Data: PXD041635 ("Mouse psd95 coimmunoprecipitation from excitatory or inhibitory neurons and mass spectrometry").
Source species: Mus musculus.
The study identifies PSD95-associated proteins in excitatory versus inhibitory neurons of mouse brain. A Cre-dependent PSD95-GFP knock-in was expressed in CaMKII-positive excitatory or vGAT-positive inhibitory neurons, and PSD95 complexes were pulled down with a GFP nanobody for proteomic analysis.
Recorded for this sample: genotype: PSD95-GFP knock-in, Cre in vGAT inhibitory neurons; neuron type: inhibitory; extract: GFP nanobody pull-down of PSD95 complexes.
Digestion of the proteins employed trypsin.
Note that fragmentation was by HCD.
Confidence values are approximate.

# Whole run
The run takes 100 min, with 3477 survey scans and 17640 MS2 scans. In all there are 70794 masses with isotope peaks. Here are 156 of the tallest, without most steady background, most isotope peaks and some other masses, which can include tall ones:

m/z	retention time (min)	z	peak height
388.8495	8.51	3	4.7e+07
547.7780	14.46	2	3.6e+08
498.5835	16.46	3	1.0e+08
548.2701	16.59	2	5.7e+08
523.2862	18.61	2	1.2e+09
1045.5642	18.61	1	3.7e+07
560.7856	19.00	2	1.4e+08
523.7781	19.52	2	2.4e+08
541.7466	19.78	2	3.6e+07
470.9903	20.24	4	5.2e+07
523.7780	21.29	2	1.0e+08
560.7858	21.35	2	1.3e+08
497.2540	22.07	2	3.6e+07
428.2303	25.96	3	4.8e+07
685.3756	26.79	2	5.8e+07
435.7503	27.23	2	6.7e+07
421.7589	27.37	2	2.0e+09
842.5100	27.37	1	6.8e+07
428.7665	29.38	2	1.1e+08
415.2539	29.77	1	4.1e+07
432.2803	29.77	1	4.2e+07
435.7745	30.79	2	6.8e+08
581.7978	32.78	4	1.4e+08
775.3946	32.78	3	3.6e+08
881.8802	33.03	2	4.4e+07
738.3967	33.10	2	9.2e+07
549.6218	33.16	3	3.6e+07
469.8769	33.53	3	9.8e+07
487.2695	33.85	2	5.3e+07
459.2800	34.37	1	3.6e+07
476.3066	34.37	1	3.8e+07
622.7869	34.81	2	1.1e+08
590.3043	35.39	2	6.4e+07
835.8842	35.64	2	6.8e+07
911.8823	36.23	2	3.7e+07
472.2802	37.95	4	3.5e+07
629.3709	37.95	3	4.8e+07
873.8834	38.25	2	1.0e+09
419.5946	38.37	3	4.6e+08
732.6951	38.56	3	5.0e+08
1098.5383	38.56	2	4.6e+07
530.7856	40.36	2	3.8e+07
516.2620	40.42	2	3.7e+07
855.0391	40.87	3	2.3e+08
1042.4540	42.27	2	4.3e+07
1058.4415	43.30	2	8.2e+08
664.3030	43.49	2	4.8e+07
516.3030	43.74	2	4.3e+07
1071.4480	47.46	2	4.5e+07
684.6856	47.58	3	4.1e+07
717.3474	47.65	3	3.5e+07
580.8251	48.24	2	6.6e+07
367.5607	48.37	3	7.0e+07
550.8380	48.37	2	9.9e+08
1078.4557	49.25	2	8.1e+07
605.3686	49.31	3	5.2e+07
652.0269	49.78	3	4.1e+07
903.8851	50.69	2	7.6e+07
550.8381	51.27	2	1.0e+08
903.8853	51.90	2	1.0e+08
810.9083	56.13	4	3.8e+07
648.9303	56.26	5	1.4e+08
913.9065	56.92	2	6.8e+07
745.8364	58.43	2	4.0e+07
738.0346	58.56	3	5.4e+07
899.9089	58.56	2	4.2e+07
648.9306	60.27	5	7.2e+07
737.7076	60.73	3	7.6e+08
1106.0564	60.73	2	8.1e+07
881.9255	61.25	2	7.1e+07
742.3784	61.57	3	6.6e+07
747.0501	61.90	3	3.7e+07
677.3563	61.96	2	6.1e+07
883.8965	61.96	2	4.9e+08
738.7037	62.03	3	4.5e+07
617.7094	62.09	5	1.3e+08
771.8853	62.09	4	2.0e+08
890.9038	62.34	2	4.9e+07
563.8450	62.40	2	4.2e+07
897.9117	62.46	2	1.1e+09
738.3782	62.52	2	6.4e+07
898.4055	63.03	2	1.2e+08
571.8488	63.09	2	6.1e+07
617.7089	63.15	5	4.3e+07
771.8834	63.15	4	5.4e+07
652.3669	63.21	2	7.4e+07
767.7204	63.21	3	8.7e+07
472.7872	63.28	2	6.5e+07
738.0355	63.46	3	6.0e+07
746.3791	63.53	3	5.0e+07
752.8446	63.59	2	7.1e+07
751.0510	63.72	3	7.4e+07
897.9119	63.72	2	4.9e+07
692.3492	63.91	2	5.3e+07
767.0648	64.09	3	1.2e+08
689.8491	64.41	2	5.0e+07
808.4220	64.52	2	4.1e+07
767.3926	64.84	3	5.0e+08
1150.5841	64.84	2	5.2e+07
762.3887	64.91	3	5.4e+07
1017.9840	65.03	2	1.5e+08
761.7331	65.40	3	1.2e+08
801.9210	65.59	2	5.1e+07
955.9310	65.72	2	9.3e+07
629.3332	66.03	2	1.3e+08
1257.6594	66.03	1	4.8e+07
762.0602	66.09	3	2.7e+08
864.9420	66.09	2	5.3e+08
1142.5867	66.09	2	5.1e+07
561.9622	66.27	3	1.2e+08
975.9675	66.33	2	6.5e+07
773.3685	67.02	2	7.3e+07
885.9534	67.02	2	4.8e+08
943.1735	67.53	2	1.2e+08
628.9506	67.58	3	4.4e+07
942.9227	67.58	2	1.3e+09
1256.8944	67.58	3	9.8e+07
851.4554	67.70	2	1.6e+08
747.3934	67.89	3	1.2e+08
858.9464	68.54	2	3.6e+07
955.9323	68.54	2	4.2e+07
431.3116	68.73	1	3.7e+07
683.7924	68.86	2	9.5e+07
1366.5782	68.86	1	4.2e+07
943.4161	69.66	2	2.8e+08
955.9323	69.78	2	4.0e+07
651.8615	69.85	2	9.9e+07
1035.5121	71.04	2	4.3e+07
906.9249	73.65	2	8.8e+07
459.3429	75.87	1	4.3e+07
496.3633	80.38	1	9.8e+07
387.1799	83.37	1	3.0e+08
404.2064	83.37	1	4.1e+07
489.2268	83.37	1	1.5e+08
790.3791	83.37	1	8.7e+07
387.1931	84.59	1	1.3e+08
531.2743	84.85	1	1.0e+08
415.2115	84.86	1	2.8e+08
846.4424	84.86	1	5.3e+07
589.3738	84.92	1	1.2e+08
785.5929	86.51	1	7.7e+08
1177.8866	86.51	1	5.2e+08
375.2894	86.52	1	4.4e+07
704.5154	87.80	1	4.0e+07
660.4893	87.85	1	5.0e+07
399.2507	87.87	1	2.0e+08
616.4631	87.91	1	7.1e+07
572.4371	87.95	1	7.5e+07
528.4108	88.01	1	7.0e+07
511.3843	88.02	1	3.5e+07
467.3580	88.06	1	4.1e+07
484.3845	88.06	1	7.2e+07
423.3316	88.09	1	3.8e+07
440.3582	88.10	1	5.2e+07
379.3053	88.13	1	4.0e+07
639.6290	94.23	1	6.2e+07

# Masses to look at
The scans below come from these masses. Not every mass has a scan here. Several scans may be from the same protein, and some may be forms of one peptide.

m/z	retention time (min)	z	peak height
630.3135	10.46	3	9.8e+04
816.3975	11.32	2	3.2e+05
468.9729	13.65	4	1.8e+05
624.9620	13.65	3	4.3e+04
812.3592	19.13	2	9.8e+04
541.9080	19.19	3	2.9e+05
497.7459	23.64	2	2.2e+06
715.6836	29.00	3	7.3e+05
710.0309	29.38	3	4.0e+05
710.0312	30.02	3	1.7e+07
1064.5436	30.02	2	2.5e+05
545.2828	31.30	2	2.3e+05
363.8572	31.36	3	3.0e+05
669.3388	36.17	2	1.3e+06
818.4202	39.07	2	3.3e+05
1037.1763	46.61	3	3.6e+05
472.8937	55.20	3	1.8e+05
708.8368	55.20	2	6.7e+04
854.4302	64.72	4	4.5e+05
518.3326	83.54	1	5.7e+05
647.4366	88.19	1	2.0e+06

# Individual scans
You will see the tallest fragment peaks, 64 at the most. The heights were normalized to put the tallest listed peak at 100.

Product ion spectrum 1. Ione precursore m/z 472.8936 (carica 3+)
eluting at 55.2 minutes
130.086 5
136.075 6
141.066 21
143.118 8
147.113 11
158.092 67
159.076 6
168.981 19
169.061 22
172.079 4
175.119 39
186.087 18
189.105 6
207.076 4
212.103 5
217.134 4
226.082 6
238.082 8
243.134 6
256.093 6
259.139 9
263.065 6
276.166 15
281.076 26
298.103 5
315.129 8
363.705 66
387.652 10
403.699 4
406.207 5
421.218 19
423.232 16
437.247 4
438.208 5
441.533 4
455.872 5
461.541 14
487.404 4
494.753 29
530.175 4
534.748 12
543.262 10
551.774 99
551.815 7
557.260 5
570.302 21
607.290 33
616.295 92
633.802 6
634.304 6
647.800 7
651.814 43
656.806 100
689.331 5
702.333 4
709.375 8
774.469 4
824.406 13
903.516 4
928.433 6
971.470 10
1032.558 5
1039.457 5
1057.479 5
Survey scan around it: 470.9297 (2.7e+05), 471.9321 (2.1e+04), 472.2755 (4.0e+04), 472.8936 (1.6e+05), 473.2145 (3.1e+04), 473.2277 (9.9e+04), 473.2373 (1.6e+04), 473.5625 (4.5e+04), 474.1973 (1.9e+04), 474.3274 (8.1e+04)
Peptide call: NAENFDRFFTR 0.99
Source protein: Isoform Beta-II of Protein kinase C beta type (Prkcb, P68404-2)
Matched peaks:
175.119 → y1
276.166 → y2
423.232 → y3
570.302 → y4
363.705 → y5++
421.218 → y6++
494.753 → y7++
551.774 → y8++
616.295 → y9++
651.814 → y10++
186.087 → b2
315.129 → b3
259.139 → y2-NH3
406.207 → y3-NH3
709.375 → y5-NH3
824.406 → y6-NH3
971.470 → y7-NH3
543.262 → y8-NH3++
607.290 → y9-H2O++
169.061 → b2-NH3
298.103 → b3-NH3
158.092 → a2

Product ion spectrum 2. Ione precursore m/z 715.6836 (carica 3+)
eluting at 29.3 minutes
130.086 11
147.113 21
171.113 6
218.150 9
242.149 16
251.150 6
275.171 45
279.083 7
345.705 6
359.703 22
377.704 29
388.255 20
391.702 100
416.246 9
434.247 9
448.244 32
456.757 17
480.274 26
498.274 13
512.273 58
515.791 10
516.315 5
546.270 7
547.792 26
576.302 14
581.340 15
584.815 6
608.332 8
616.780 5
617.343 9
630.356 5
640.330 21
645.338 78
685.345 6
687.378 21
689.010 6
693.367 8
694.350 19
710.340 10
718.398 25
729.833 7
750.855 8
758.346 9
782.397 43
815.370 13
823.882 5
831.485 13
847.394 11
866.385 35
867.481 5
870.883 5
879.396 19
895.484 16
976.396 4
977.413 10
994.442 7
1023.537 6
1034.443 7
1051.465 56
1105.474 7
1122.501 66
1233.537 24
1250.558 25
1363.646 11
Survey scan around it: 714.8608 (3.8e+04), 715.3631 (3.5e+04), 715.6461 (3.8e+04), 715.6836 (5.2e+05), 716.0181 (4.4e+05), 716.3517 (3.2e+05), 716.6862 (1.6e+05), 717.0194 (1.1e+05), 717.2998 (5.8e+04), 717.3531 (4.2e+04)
Peptide call: unassigned

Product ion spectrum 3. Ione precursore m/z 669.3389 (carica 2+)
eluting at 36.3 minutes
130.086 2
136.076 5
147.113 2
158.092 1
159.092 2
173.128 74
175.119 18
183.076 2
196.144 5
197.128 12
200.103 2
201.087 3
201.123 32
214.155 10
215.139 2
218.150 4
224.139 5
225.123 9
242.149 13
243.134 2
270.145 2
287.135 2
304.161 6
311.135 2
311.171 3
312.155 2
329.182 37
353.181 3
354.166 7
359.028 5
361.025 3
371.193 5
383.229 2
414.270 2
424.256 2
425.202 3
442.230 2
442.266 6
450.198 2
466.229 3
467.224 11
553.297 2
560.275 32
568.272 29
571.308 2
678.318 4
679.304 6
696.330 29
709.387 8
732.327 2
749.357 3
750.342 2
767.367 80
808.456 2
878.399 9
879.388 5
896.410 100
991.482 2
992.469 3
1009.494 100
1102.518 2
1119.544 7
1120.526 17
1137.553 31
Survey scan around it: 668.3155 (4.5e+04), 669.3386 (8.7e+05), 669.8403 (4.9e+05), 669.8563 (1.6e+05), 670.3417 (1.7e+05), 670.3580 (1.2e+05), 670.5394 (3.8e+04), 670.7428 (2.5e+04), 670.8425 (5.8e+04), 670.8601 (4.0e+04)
Peptide call: SLQLEAQTYER 0.99
Source protein: E3 ubiquitin-protein ligase ARIH2 (Arih2, Q9Z1K6)
Matched peaks:
175.119 → y1
304.161 → y2
467.224 → y3
568.272 → y4
696.330 → y5
767.367 → y6
896.410 → y7
1009.494 → y8
1137.553 → y9
201.123 → b2
329.182 → b3
442.266 → b4
571.308 → b5
158.092 → y1-NH3
287.135 → y2-NH3
450.198 → y3-NH3
678.318 → y5-H2O
679.304 → y5-NH3
749.357 → y6-H2O
750.342 → y6-NH3
878.399 → y7-H2O
879.388 → y7-NH3
991.482 → y8-H2O
992.469 → y8-NH3
1119.544 → y9-H2O
1120.526 → y9-NH3
560.275 → y9-H2O++
311.171 → b3-H2O
312.155 → b3-NH3
424.256 → b4-H2O
553.297 → b5-H2O
173.128 → a2
414.270 → a4
183.076 → internal EA-H2O
200.103 → internal AQ
201.087 → internal EA
214.155 → internal LQ-CO
215.139 → internal LE-CO
225.123 → internal LE-H2O
242.149 → internal LQ
243.134 → internal LE
353.181 → internal QLE-H2O
371.193 → internal QLE
442.230 → internal QLEA
136.076 → imm(Y)

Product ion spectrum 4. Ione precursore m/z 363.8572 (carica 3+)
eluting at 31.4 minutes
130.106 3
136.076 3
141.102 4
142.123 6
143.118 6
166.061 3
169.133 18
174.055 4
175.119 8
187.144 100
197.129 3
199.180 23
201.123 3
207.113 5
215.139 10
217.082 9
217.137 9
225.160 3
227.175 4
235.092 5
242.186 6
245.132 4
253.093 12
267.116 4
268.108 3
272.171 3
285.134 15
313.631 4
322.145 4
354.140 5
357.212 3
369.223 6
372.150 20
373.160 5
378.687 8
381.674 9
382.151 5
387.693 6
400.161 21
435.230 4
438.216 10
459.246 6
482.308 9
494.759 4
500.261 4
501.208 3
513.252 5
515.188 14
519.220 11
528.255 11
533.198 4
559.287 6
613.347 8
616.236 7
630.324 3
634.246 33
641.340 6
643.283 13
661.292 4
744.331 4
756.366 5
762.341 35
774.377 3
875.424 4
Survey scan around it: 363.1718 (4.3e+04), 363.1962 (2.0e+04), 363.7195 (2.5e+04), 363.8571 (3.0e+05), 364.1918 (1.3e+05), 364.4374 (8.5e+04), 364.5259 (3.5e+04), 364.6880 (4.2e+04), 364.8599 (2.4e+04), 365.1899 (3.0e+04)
Peptide call: TLLKDFHDT 0.99
Source protein: E3 ubiquitin-protein ligase ARIH2 (Arih2, Q9Z1K6)
Matched peaks:
235.092 → y2
372.150 → y3
519.220 → y4
634.246 → y5
762.341 → y6
381.674 → y6++
875.424 → y7
438.216 → y7++
494.759 → y8++
215.139 → b2
217.082 → y2-H2O
354.140 → y3-H2O
501.208 → y4-H2O
616.236 → y5-H2O
744.331 → y6-H2O
373.160 → y6-NH3++
197.129 → b2-H2O
187.144 → a2
199.180 → internal LL-CO
227.175 → internal LL
242.186 → internal LK
253.093 → internal HD
285.134 → internal FH
357.212 → internal LKD
400.161 → internal DFH
515.188 → internal DFHD
528.255 → internal KDFH

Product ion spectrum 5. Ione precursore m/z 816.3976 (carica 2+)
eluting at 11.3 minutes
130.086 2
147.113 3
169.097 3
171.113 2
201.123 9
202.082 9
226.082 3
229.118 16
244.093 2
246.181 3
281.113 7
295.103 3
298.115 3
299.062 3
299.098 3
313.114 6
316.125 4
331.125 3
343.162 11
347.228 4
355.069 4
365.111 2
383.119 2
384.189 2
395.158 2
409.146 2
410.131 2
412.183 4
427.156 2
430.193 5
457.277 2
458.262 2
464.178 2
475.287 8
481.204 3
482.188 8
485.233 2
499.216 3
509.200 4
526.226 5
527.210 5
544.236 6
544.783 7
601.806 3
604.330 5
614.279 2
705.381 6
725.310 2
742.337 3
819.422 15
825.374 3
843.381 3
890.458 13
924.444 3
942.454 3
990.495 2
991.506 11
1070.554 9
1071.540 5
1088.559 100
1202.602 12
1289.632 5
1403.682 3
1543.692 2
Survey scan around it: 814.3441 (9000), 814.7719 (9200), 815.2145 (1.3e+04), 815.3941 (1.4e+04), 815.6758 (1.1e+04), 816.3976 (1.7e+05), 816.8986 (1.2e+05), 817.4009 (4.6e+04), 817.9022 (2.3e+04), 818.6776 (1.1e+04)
Peptide call: VENSNPTANTEQTVK 0.99
Source protein: Leucine-rich repeat-containing protein 7 (Lrrc7, Q80TE7)
Matched peaks:
147.113 → y1
246.181 → y2
347.228 → y3
475.287 → y4
604.330 → y5
705.381 → y6
819.422 → y7
890.458 → y8
991.506 → y9
1088.559 → y10
544.783 → y10++
1202.602 → y11
601.806 → y11++
1289.632 → y12
1403.682 → y13
229.118 → b2
343.162 → b3
430.193 → b4
544.236 → b5
742.337 → b7
130.086 → y1-NH3
457.277 → y4-H2O
458.262 → y4-NH3
1070.554 → y10-H2O
1071.540 → y10-NH3
412.183 → b4-H2O
526.226 → b5-H2O
527.210 → b5-NH3
725.310 → b7-NH3
201.123 → a2
202.082 → internal NS
226.082 → internal EN-H2O
244.093 → internal EN
298.115 → internal NSN-H2O
313.114 → internal ENS-H2O
316.125 → internal NSN
331.125 → internal ENS
384.189 → internal NPTA
485.233 → internal PTANT
614.279 → internal PTANTE

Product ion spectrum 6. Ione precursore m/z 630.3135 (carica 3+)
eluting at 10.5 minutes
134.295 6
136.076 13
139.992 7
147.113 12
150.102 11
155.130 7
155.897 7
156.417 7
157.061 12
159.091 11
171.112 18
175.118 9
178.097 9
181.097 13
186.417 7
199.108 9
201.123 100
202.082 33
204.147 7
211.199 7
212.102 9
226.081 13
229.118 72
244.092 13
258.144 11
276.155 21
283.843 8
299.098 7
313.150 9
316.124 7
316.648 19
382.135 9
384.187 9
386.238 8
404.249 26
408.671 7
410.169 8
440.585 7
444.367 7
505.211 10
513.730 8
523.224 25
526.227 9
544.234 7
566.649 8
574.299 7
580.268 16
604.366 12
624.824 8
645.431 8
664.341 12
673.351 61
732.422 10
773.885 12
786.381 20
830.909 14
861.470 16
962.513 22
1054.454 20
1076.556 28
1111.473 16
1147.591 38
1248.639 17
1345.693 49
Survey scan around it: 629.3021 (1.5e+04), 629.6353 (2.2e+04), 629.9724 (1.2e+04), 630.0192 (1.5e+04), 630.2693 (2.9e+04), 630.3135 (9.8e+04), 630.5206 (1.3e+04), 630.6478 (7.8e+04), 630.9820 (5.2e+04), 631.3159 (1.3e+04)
Relative to scan 5, this peptide measures about 257.14 Da heavier. Shared peaks include scan 5's b2, b5 and y1. Moved by the same mass: that scan's y3 to 604.366 (y5 here), y4 to 732.422 (y6 here), y5 to 861.470 (y7 here), y6 to 962.513 (y8 here), y7 to 1076.556 (y9 here).
Peptide call: VENSNPTANTEQTVKEK 0.99
Source protein: Leucine-rich repeat-containing protein 7 (Lrrc7, Q80TE7)
Matched peaks:
147.113 → y1
276.155 → y2
404.249 → y3
604.366 → y5
732.422 → y6
861.470 → y7
962.513 → y8
1076.556 → y9
1147.591 → y10
574.299 → y10++
1248.639 → y11
624.824 → y11++
1345.693 → y12
673.351 → y12++
773.885 → y14++
830.909 → y15++
229.118 → b2
544.234 → b5
258.144 → y2-H2O
386.238 → y3-H2O
664.341 → y12-H2O++
526.227 → b5-H2O
201.123 → a2
171.112 → internal PT-CO
181.097 → internal PT-H2O
199.108 → internal PT
202.082 → internal NS
212.102 → internal NP
226.081 → internal EN-H2O
244.092 → internal EN
313.150 → internal NPT
316.124 → internal NSN
384.187 → internal NPTA

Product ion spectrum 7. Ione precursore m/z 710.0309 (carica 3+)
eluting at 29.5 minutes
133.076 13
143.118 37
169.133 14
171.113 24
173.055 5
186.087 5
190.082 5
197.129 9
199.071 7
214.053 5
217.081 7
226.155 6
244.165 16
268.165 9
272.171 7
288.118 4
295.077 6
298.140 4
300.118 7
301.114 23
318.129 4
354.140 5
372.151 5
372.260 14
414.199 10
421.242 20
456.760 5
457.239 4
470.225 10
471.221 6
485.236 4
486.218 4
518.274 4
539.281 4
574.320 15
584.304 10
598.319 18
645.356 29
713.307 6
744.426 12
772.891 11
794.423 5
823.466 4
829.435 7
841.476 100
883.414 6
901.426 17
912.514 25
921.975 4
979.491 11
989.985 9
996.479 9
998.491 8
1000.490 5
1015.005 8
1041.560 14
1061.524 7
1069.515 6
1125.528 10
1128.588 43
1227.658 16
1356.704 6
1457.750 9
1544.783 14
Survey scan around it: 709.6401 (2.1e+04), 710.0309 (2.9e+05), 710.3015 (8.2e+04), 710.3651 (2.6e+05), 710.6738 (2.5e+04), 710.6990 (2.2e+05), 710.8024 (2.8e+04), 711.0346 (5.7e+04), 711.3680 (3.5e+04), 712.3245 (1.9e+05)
Peptide call: VADGQISTEVSEAPVASDKPK 0.99
Source protein: Sodium- and chloride-dependent GABA transporter 1 (Slc6a1, P31648)
Matched peaks:
244.165 → y2
372.260 → y3
574.320 → y5
645.356 → y6
744.426 → y7
841.476 → y8
421.242 → y8++
912.514 → y9
456.760 → y9++
1041.560 → y10
1128.588 → y11
1227.658 → y12
1356.704 → y13
1457.750 → y14
1544.783 → y15
772.891 → y15++
829.435 → y16++
921.975 → y18++
979.491 → y19++
1015.005 → y20++
171.113 → b2
471.221 → b5
584.304 → b6
901.426 → b9
1000.490 → b10
226.155 → y2-H2O
823.466 → y8-H2O
883.414 → b9-H2O
1069.515 → b11-H2O
143.118 → a2
169.133 → internal PV-CO
173.055 → internal DG
186.087 → internal GQ
197.129 → internal PV
199.071 → internal SE-H2O
217.081 → internal SE
268.165 → internal APV
288.118 → internal SEA
298.140 → internal EAP
300.118 → internal STE-H2O
301.114 → internal DGQ
318.129 → internal STE
372.151 → internal ADGQ
414.199 → internal DGQI
470.225 → internal PVASD
598.319 → internal PVASDK

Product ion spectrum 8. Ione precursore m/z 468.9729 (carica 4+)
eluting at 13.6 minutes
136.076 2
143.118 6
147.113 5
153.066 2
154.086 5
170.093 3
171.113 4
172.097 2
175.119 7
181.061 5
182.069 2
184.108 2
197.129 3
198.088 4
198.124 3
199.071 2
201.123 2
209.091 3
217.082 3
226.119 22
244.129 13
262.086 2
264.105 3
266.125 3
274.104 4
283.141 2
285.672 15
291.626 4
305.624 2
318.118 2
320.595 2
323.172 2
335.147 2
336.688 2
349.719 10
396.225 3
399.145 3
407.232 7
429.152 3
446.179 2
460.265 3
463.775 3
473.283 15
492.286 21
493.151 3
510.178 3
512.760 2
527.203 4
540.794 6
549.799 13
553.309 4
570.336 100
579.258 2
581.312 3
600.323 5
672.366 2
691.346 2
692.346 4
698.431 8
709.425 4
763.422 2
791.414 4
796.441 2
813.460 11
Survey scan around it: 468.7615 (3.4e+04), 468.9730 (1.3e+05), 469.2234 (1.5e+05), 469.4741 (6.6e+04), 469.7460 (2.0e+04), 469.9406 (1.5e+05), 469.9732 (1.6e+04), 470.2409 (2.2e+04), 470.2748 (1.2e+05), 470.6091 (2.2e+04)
Peptide call: NM[+15.9949]HQM[+15.9949]TDGLDKPGQIR 0.99
Source protein: Sodium- and chloride-dependent GABA transporter 1 (Slc6a1, P31648)
Matched peaks:
175.119 → y1
473.283 → y4
570.336 → y5
285.672 → y5++
698.431 → y6
349.719 → y6++
813.460 → y7
407.232 → y7++
463.775 → y8++
492.286 → y9++
549.799 → y10++
600.323 → y11++
262.086 → b2
399.145 → b3
527.203 → b4
264.105 → b4++
553.309 → y5-NH3
540.794 → y10-H2O++
198.088 → b2-CH4SO
335.147 → b3-CH4SO
510.178 → b4-NH3
143.118 → internal GL-CO
171.113 → internal GL
199.071 → internal TD-H2O
217.082 → internal TD
244.129 → internal DK
266.125 → internal HQ
274.104 → internal TDG
283.141 → internal PGQ
396.225 → internal PGQI

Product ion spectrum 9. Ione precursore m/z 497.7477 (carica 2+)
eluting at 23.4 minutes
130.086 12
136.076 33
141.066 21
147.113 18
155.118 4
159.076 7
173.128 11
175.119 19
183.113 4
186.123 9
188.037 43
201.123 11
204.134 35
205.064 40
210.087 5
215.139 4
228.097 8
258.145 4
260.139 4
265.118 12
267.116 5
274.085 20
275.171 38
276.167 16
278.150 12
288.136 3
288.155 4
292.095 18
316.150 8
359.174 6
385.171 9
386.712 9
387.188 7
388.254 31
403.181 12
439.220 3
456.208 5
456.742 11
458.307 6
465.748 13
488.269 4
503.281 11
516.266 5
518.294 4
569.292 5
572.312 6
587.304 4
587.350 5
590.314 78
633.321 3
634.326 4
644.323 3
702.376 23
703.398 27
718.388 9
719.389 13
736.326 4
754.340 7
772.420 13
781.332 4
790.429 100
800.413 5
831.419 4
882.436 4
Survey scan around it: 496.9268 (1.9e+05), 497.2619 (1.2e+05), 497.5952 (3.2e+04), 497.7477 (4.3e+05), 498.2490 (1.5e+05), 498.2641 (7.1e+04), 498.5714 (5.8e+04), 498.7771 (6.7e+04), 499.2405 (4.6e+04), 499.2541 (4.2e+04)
Peptide call: GM[+15.9949]SISDLAGK 0.99
Source protein: MICOS complex subunit Mic60 (Immt, Q8CAQ8)
Matched peaks:
147.113 → y1
204.134 → y2
275.171 → y3
388.254 → y4
503.281 → y5
590.314 → y6
703.398 → y7
790.429 → y8
205.064 → b2
292.095 → b3
130.086 → y1-NH3
186.123 → y2-H2O
258.145 → y3-NH3
772.420 → y8-H2O
386.712 → y8-H2O++
141.066 → b2-CH4SO
228.097 → b3-CH4SO
274.085 → b3-H2O
465.748 → precursor-CH4SO++
173.128 → internal SI-CO
183.113 → internal SI-H2O
201.123 → internal SI
288.155 → internal SIS
316.150 → internal ISD
387.188 → internal SDLA
403.181 → internal SISD

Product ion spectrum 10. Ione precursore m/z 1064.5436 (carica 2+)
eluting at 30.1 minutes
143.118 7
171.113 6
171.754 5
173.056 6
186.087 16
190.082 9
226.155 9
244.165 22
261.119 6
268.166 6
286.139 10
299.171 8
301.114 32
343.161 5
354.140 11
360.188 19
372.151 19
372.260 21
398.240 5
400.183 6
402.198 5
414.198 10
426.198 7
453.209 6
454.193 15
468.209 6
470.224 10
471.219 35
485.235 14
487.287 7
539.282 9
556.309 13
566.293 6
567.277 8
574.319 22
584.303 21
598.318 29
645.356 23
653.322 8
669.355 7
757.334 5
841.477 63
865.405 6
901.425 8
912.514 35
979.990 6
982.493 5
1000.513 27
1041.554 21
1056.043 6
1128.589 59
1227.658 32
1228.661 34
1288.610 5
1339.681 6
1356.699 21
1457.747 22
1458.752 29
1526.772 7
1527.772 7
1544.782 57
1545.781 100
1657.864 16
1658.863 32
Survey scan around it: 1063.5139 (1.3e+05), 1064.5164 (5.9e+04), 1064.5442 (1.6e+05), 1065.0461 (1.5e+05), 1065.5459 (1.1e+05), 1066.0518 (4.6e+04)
The same neutral mass as scan 7, at another charge. Shared peaks include scan 7's y8, y9, y10, y11, y12, y13, y14 and y15.
Peptide call: VADGQISTEVSEAPVASDKPK 0.99
Source protein: Sodium- and chloride-dependent GABA transporter 1 (Slc6a1, P31648)
Matched peaks:
244.165 → y2
372.260 → y3
487.287 → y4
574.319 → y5
645.356 → y6
841.477 → y8
912.514 → y9
1041.554 → y10
1128.589 → y11
1227.658 → y12
1356.699 → y13
1457.747 → y14
1544.782 → y15
1657.864 → y16
171.113 → b2
286.139 → b3
343.161 → b4
471.219 → b5
584.303 → b6
901.425 → b9
226.155 → y2-H2O
556.309 → y5-H2O
1339.681 → y13-NH3
1526.772 → y15-H2O
453.209 → b5-H2O
454.193 → b5-NH3
566.293 → b6-H2O
567.277 → b6-NH3
653.322 → b7-H2O
143.118 → a2
173.056 → internal DG
186.087 → internal GQ
268.166 → internal APV
299.171 → internal GQI
301.114 → internal DGQ
372.151 → internal ADGQ
402.198 → internal ASDK
414.198 → internal DGQI
470.224 → internal PVASD
598.318 → internal PVASDK
1228.661 → y12 iso1
1458.752 → y14 iso1
1527.772 → y15-H2O iso1
1545.781 → y15 iso1
1658.863 → y16 iso1

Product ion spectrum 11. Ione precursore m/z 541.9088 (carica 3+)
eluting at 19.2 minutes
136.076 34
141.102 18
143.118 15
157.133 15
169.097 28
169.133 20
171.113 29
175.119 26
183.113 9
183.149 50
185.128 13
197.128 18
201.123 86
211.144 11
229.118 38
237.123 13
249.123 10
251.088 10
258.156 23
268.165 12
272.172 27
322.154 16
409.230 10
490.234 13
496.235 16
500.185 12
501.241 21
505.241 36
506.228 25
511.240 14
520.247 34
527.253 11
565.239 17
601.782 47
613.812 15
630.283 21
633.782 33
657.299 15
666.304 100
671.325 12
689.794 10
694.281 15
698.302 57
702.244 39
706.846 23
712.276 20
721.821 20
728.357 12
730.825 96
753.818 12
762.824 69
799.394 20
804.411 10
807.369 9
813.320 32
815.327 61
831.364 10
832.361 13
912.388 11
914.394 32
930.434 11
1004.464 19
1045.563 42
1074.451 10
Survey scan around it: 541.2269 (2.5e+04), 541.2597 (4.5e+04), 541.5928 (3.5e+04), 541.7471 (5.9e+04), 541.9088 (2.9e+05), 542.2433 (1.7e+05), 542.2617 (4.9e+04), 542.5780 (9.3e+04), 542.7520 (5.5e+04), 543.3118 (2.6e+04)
Peptide call: VEEVRDAMENEM[+15.9949]R 0.99
Source protein: MICOS complex subunit Mic60 (Immt, Q8CAQ8)
Matched peaks:
175.119 → y1
322.154 → y2
565.239 → y4
694.281 → y5
633.782 → y10++
698.302 → y11++
762.824 → y12++
229.118 → b2
728.357 → b6
799.394 → b7
930.434 → b8
258.156 → y2-CH4SO
501.241 → y4-CH4SO
630.283 → y5-CH4SO
832.361 → y7-CH4SO
601.782 → y10-CH4SO++
666.304 → y11-CH4SO++
689.794 → y11-NH3++
730.825 → y12-CH4SO++
753.818 → y12-H2O++
201.123 → a2

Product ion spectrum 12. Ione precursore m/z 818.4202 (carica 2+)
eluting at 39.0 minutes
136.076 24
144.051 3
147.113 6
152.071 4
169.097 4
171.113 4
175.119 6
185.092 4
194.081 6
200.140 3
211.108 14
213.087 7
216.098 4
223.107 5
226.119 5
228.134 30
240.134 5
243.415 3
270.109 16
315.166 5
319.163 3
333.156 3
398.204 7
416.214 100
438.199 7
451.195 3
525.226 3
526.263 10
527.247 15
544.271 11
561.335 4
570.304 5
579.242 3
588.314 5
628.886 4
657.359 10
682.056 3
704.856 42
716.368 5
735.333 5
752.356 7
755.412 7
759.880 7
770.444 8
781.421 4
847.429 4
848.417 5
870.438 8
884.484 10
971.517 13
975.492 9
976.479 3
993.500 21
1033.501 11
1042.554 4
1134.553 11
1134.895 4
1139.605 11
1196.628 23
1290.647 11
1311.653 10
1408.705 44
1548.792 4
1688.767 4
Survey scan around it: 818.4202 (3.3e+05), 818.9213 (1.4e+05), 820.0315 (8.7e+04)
Peptide call: VQPDGPASNLLQPGDK 0.99
Source protein: Leucine-rich repeat-containing protein 7 (Lrrc7, Q80TE7)
Matched peaks:
147.113 → y1
319.163 → y3
416.214 → y4
544.271 → y5
657.359 → y6
770.444 → y7
884.484 → y8
971.517 → y9
1042.554 → y10
1139.605 → y11
570.304 → y11++
1196.628 → y12
1311.653 → y13
1408.705 → y14
704.856 → y14++
228.134 → b2
752.356 → b8
398.204 → y4-H2O
526.263 → y5-H2O
527.247 → y5-NH3
759.880 → y15-H2O++
211.108 → b2-NH3
735.333 → b8-NH3
200.140 → a2
169.097 → internal PA
185.092 → internal PD-CO
213.087 → internal PD
226.119 → internal QP
270.109 → internal PDG
315.166 → internal SNL
438.199 → internal PDGPA

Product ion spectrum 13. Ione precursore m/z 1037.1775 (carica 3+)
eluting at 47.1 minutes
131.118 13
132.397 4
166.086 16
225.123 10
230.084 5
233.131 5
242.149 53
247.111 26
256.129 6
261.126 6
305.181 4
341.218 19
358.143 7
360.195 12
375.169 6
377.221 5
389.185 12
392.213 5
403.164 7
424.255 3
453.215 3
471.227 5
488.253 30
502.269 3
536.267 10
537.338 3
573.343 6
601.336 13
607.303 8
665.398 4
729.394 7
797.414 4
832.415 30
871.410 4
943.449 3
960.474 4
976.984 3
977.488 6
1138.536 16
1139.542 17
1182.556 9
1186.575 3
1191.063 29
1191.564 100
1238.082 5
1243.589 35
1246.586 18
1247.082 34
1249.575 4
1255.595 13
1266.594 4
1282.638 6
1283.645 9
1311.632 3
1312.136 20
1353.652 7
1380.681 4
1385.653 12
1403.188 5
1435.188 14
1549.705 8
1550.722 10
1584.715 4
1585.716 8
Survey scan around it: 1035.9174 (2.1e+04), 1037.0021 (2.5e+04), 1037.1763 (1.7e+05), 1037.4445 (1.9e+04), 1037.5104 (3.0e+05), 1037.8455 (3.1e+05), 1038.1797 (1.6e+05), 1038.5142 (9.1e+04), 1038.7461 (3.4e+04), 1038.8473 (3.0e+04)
Peptide call: LQVM[+15.9949]IQPSEDIVRPEN[+0.9840]GPEQPQAGSSASK 0.95
Source protein: Sodium- and chloride-dependent GABA transporter 1 (Slc6a1, P31648)
Matched peaks:
305.181 → y3
392.213 → y4
536.267 → y6
607.303 → y7
832.415 → y9
960.474 → y10
1186.575 → y12
1243.589 → y13
1584.715 → y16
976.984 → y19++
1191.063 → y23++
1311.632 → y25++
242.149 → b2
341.218 → b3
488.253 → b4
601.336 → b5
729.394 → b6
943.449 → y10-NH3
1182.556 → y23-NH3++
1246.586 → y24-NH3++
225.123 → b2-NH3
424.255 → b4-CH4SO
471.227 → b4-NH3
537.338 → b5-CH4SO
665.398 → b6-CH4SO
573.343 → a5
233.131 → internal M[+15.9949]I-CO
247.111 → internal VM[+15.9949]
261.126 → internal M[+15.9949]I
360.195 → internal VM[+15.9949]I
375.169 → internal QVM[+15.9949]
389.185 → internal M[+15.9949]IQ
977.488 → y19++ iso1
1247.082 → y24-NH3++ iso1

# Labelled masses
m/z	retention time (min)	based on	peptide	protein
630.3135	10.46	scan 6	VENSNPTANTEQTVKEK	Lrrc7
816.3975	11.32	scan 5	VENSNPTANTEQTVK	Lrrc7
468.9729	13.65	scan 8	NM[+15.9949]HQM[+15.9949]TDGLDKPGQIR	Slc6a1
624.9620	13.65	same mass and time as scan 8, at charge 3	NM[+15.9949]HQM[+15.9949]TDGLDKPGQIR	Slc6a1
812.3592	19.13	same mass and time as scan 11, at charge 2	VEEVRDAMENEM[+15.9949]R	Immt
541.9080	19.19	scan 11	VEEVRDAMENEM[+15.9949]R	Immt
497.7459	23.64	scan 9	GM[+15.9949]SISDLAGK	Immt
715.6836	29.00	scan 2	no label	-
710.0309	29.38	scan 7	VADGQISTEVSEAPVASDKPK	Slc6a1
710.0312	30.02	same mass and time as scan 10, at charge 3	VADGQISTEVSEAPVASDKPK	Slc6a1
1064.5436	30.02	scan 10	VADGQISTEVSEAPVASDKPK	Slc6a1
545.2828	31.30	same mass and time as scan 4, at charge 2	TLLKDFHDT	Arih2
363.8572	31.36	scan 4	TLLKDFHDT	Arih2
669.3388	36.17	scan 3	SLQLEAQTYER	Arih2
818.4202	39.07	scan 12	VQPDGPASNLLQPGDK	Lrrc7
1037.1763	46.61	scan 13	LQVM[+15.9949]IQPSEDIVRPEN[+0.9840]GPEQPQAGSSASK	Slc6a1
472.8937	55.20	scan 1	NAENFDRFFTR	Prkcb
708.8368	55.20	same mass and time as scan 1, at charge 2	NAENFDRFFTR	Prkcb
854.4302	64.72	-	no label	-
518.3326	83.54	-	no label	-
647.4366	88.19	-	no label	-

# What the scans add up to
- Scans 3 and 4: 2 peptides of E3 ubiquitin-protein ligase ARIH2 (Arih2, Q9Z1K6). These scans cover residues 377-387 and 484-492 of its 492 residues.
- Scans 5, 6 and 12: 3 peptides of Leucine-rich repeat-containing protein 7 (Lrrc7, Q80TE7). These scans cover residues 596-612 and 1437-1452 of its 1490 residues.
- Scans 7, 8, 10 and 13: 3 peptides of Sodium- and chloride-dependent GABA transporter 1 (Slc6a1, P31648). These scans cover residues 8-28, 196-211 and 567-595 of its 599 residues.
- Scans 9 and 11: 2 peptides of MICOS complex subunit Mic60 (Immt, Q8CAQ8). These scans cover residues 385-394 and 467-479 of its 757 residues.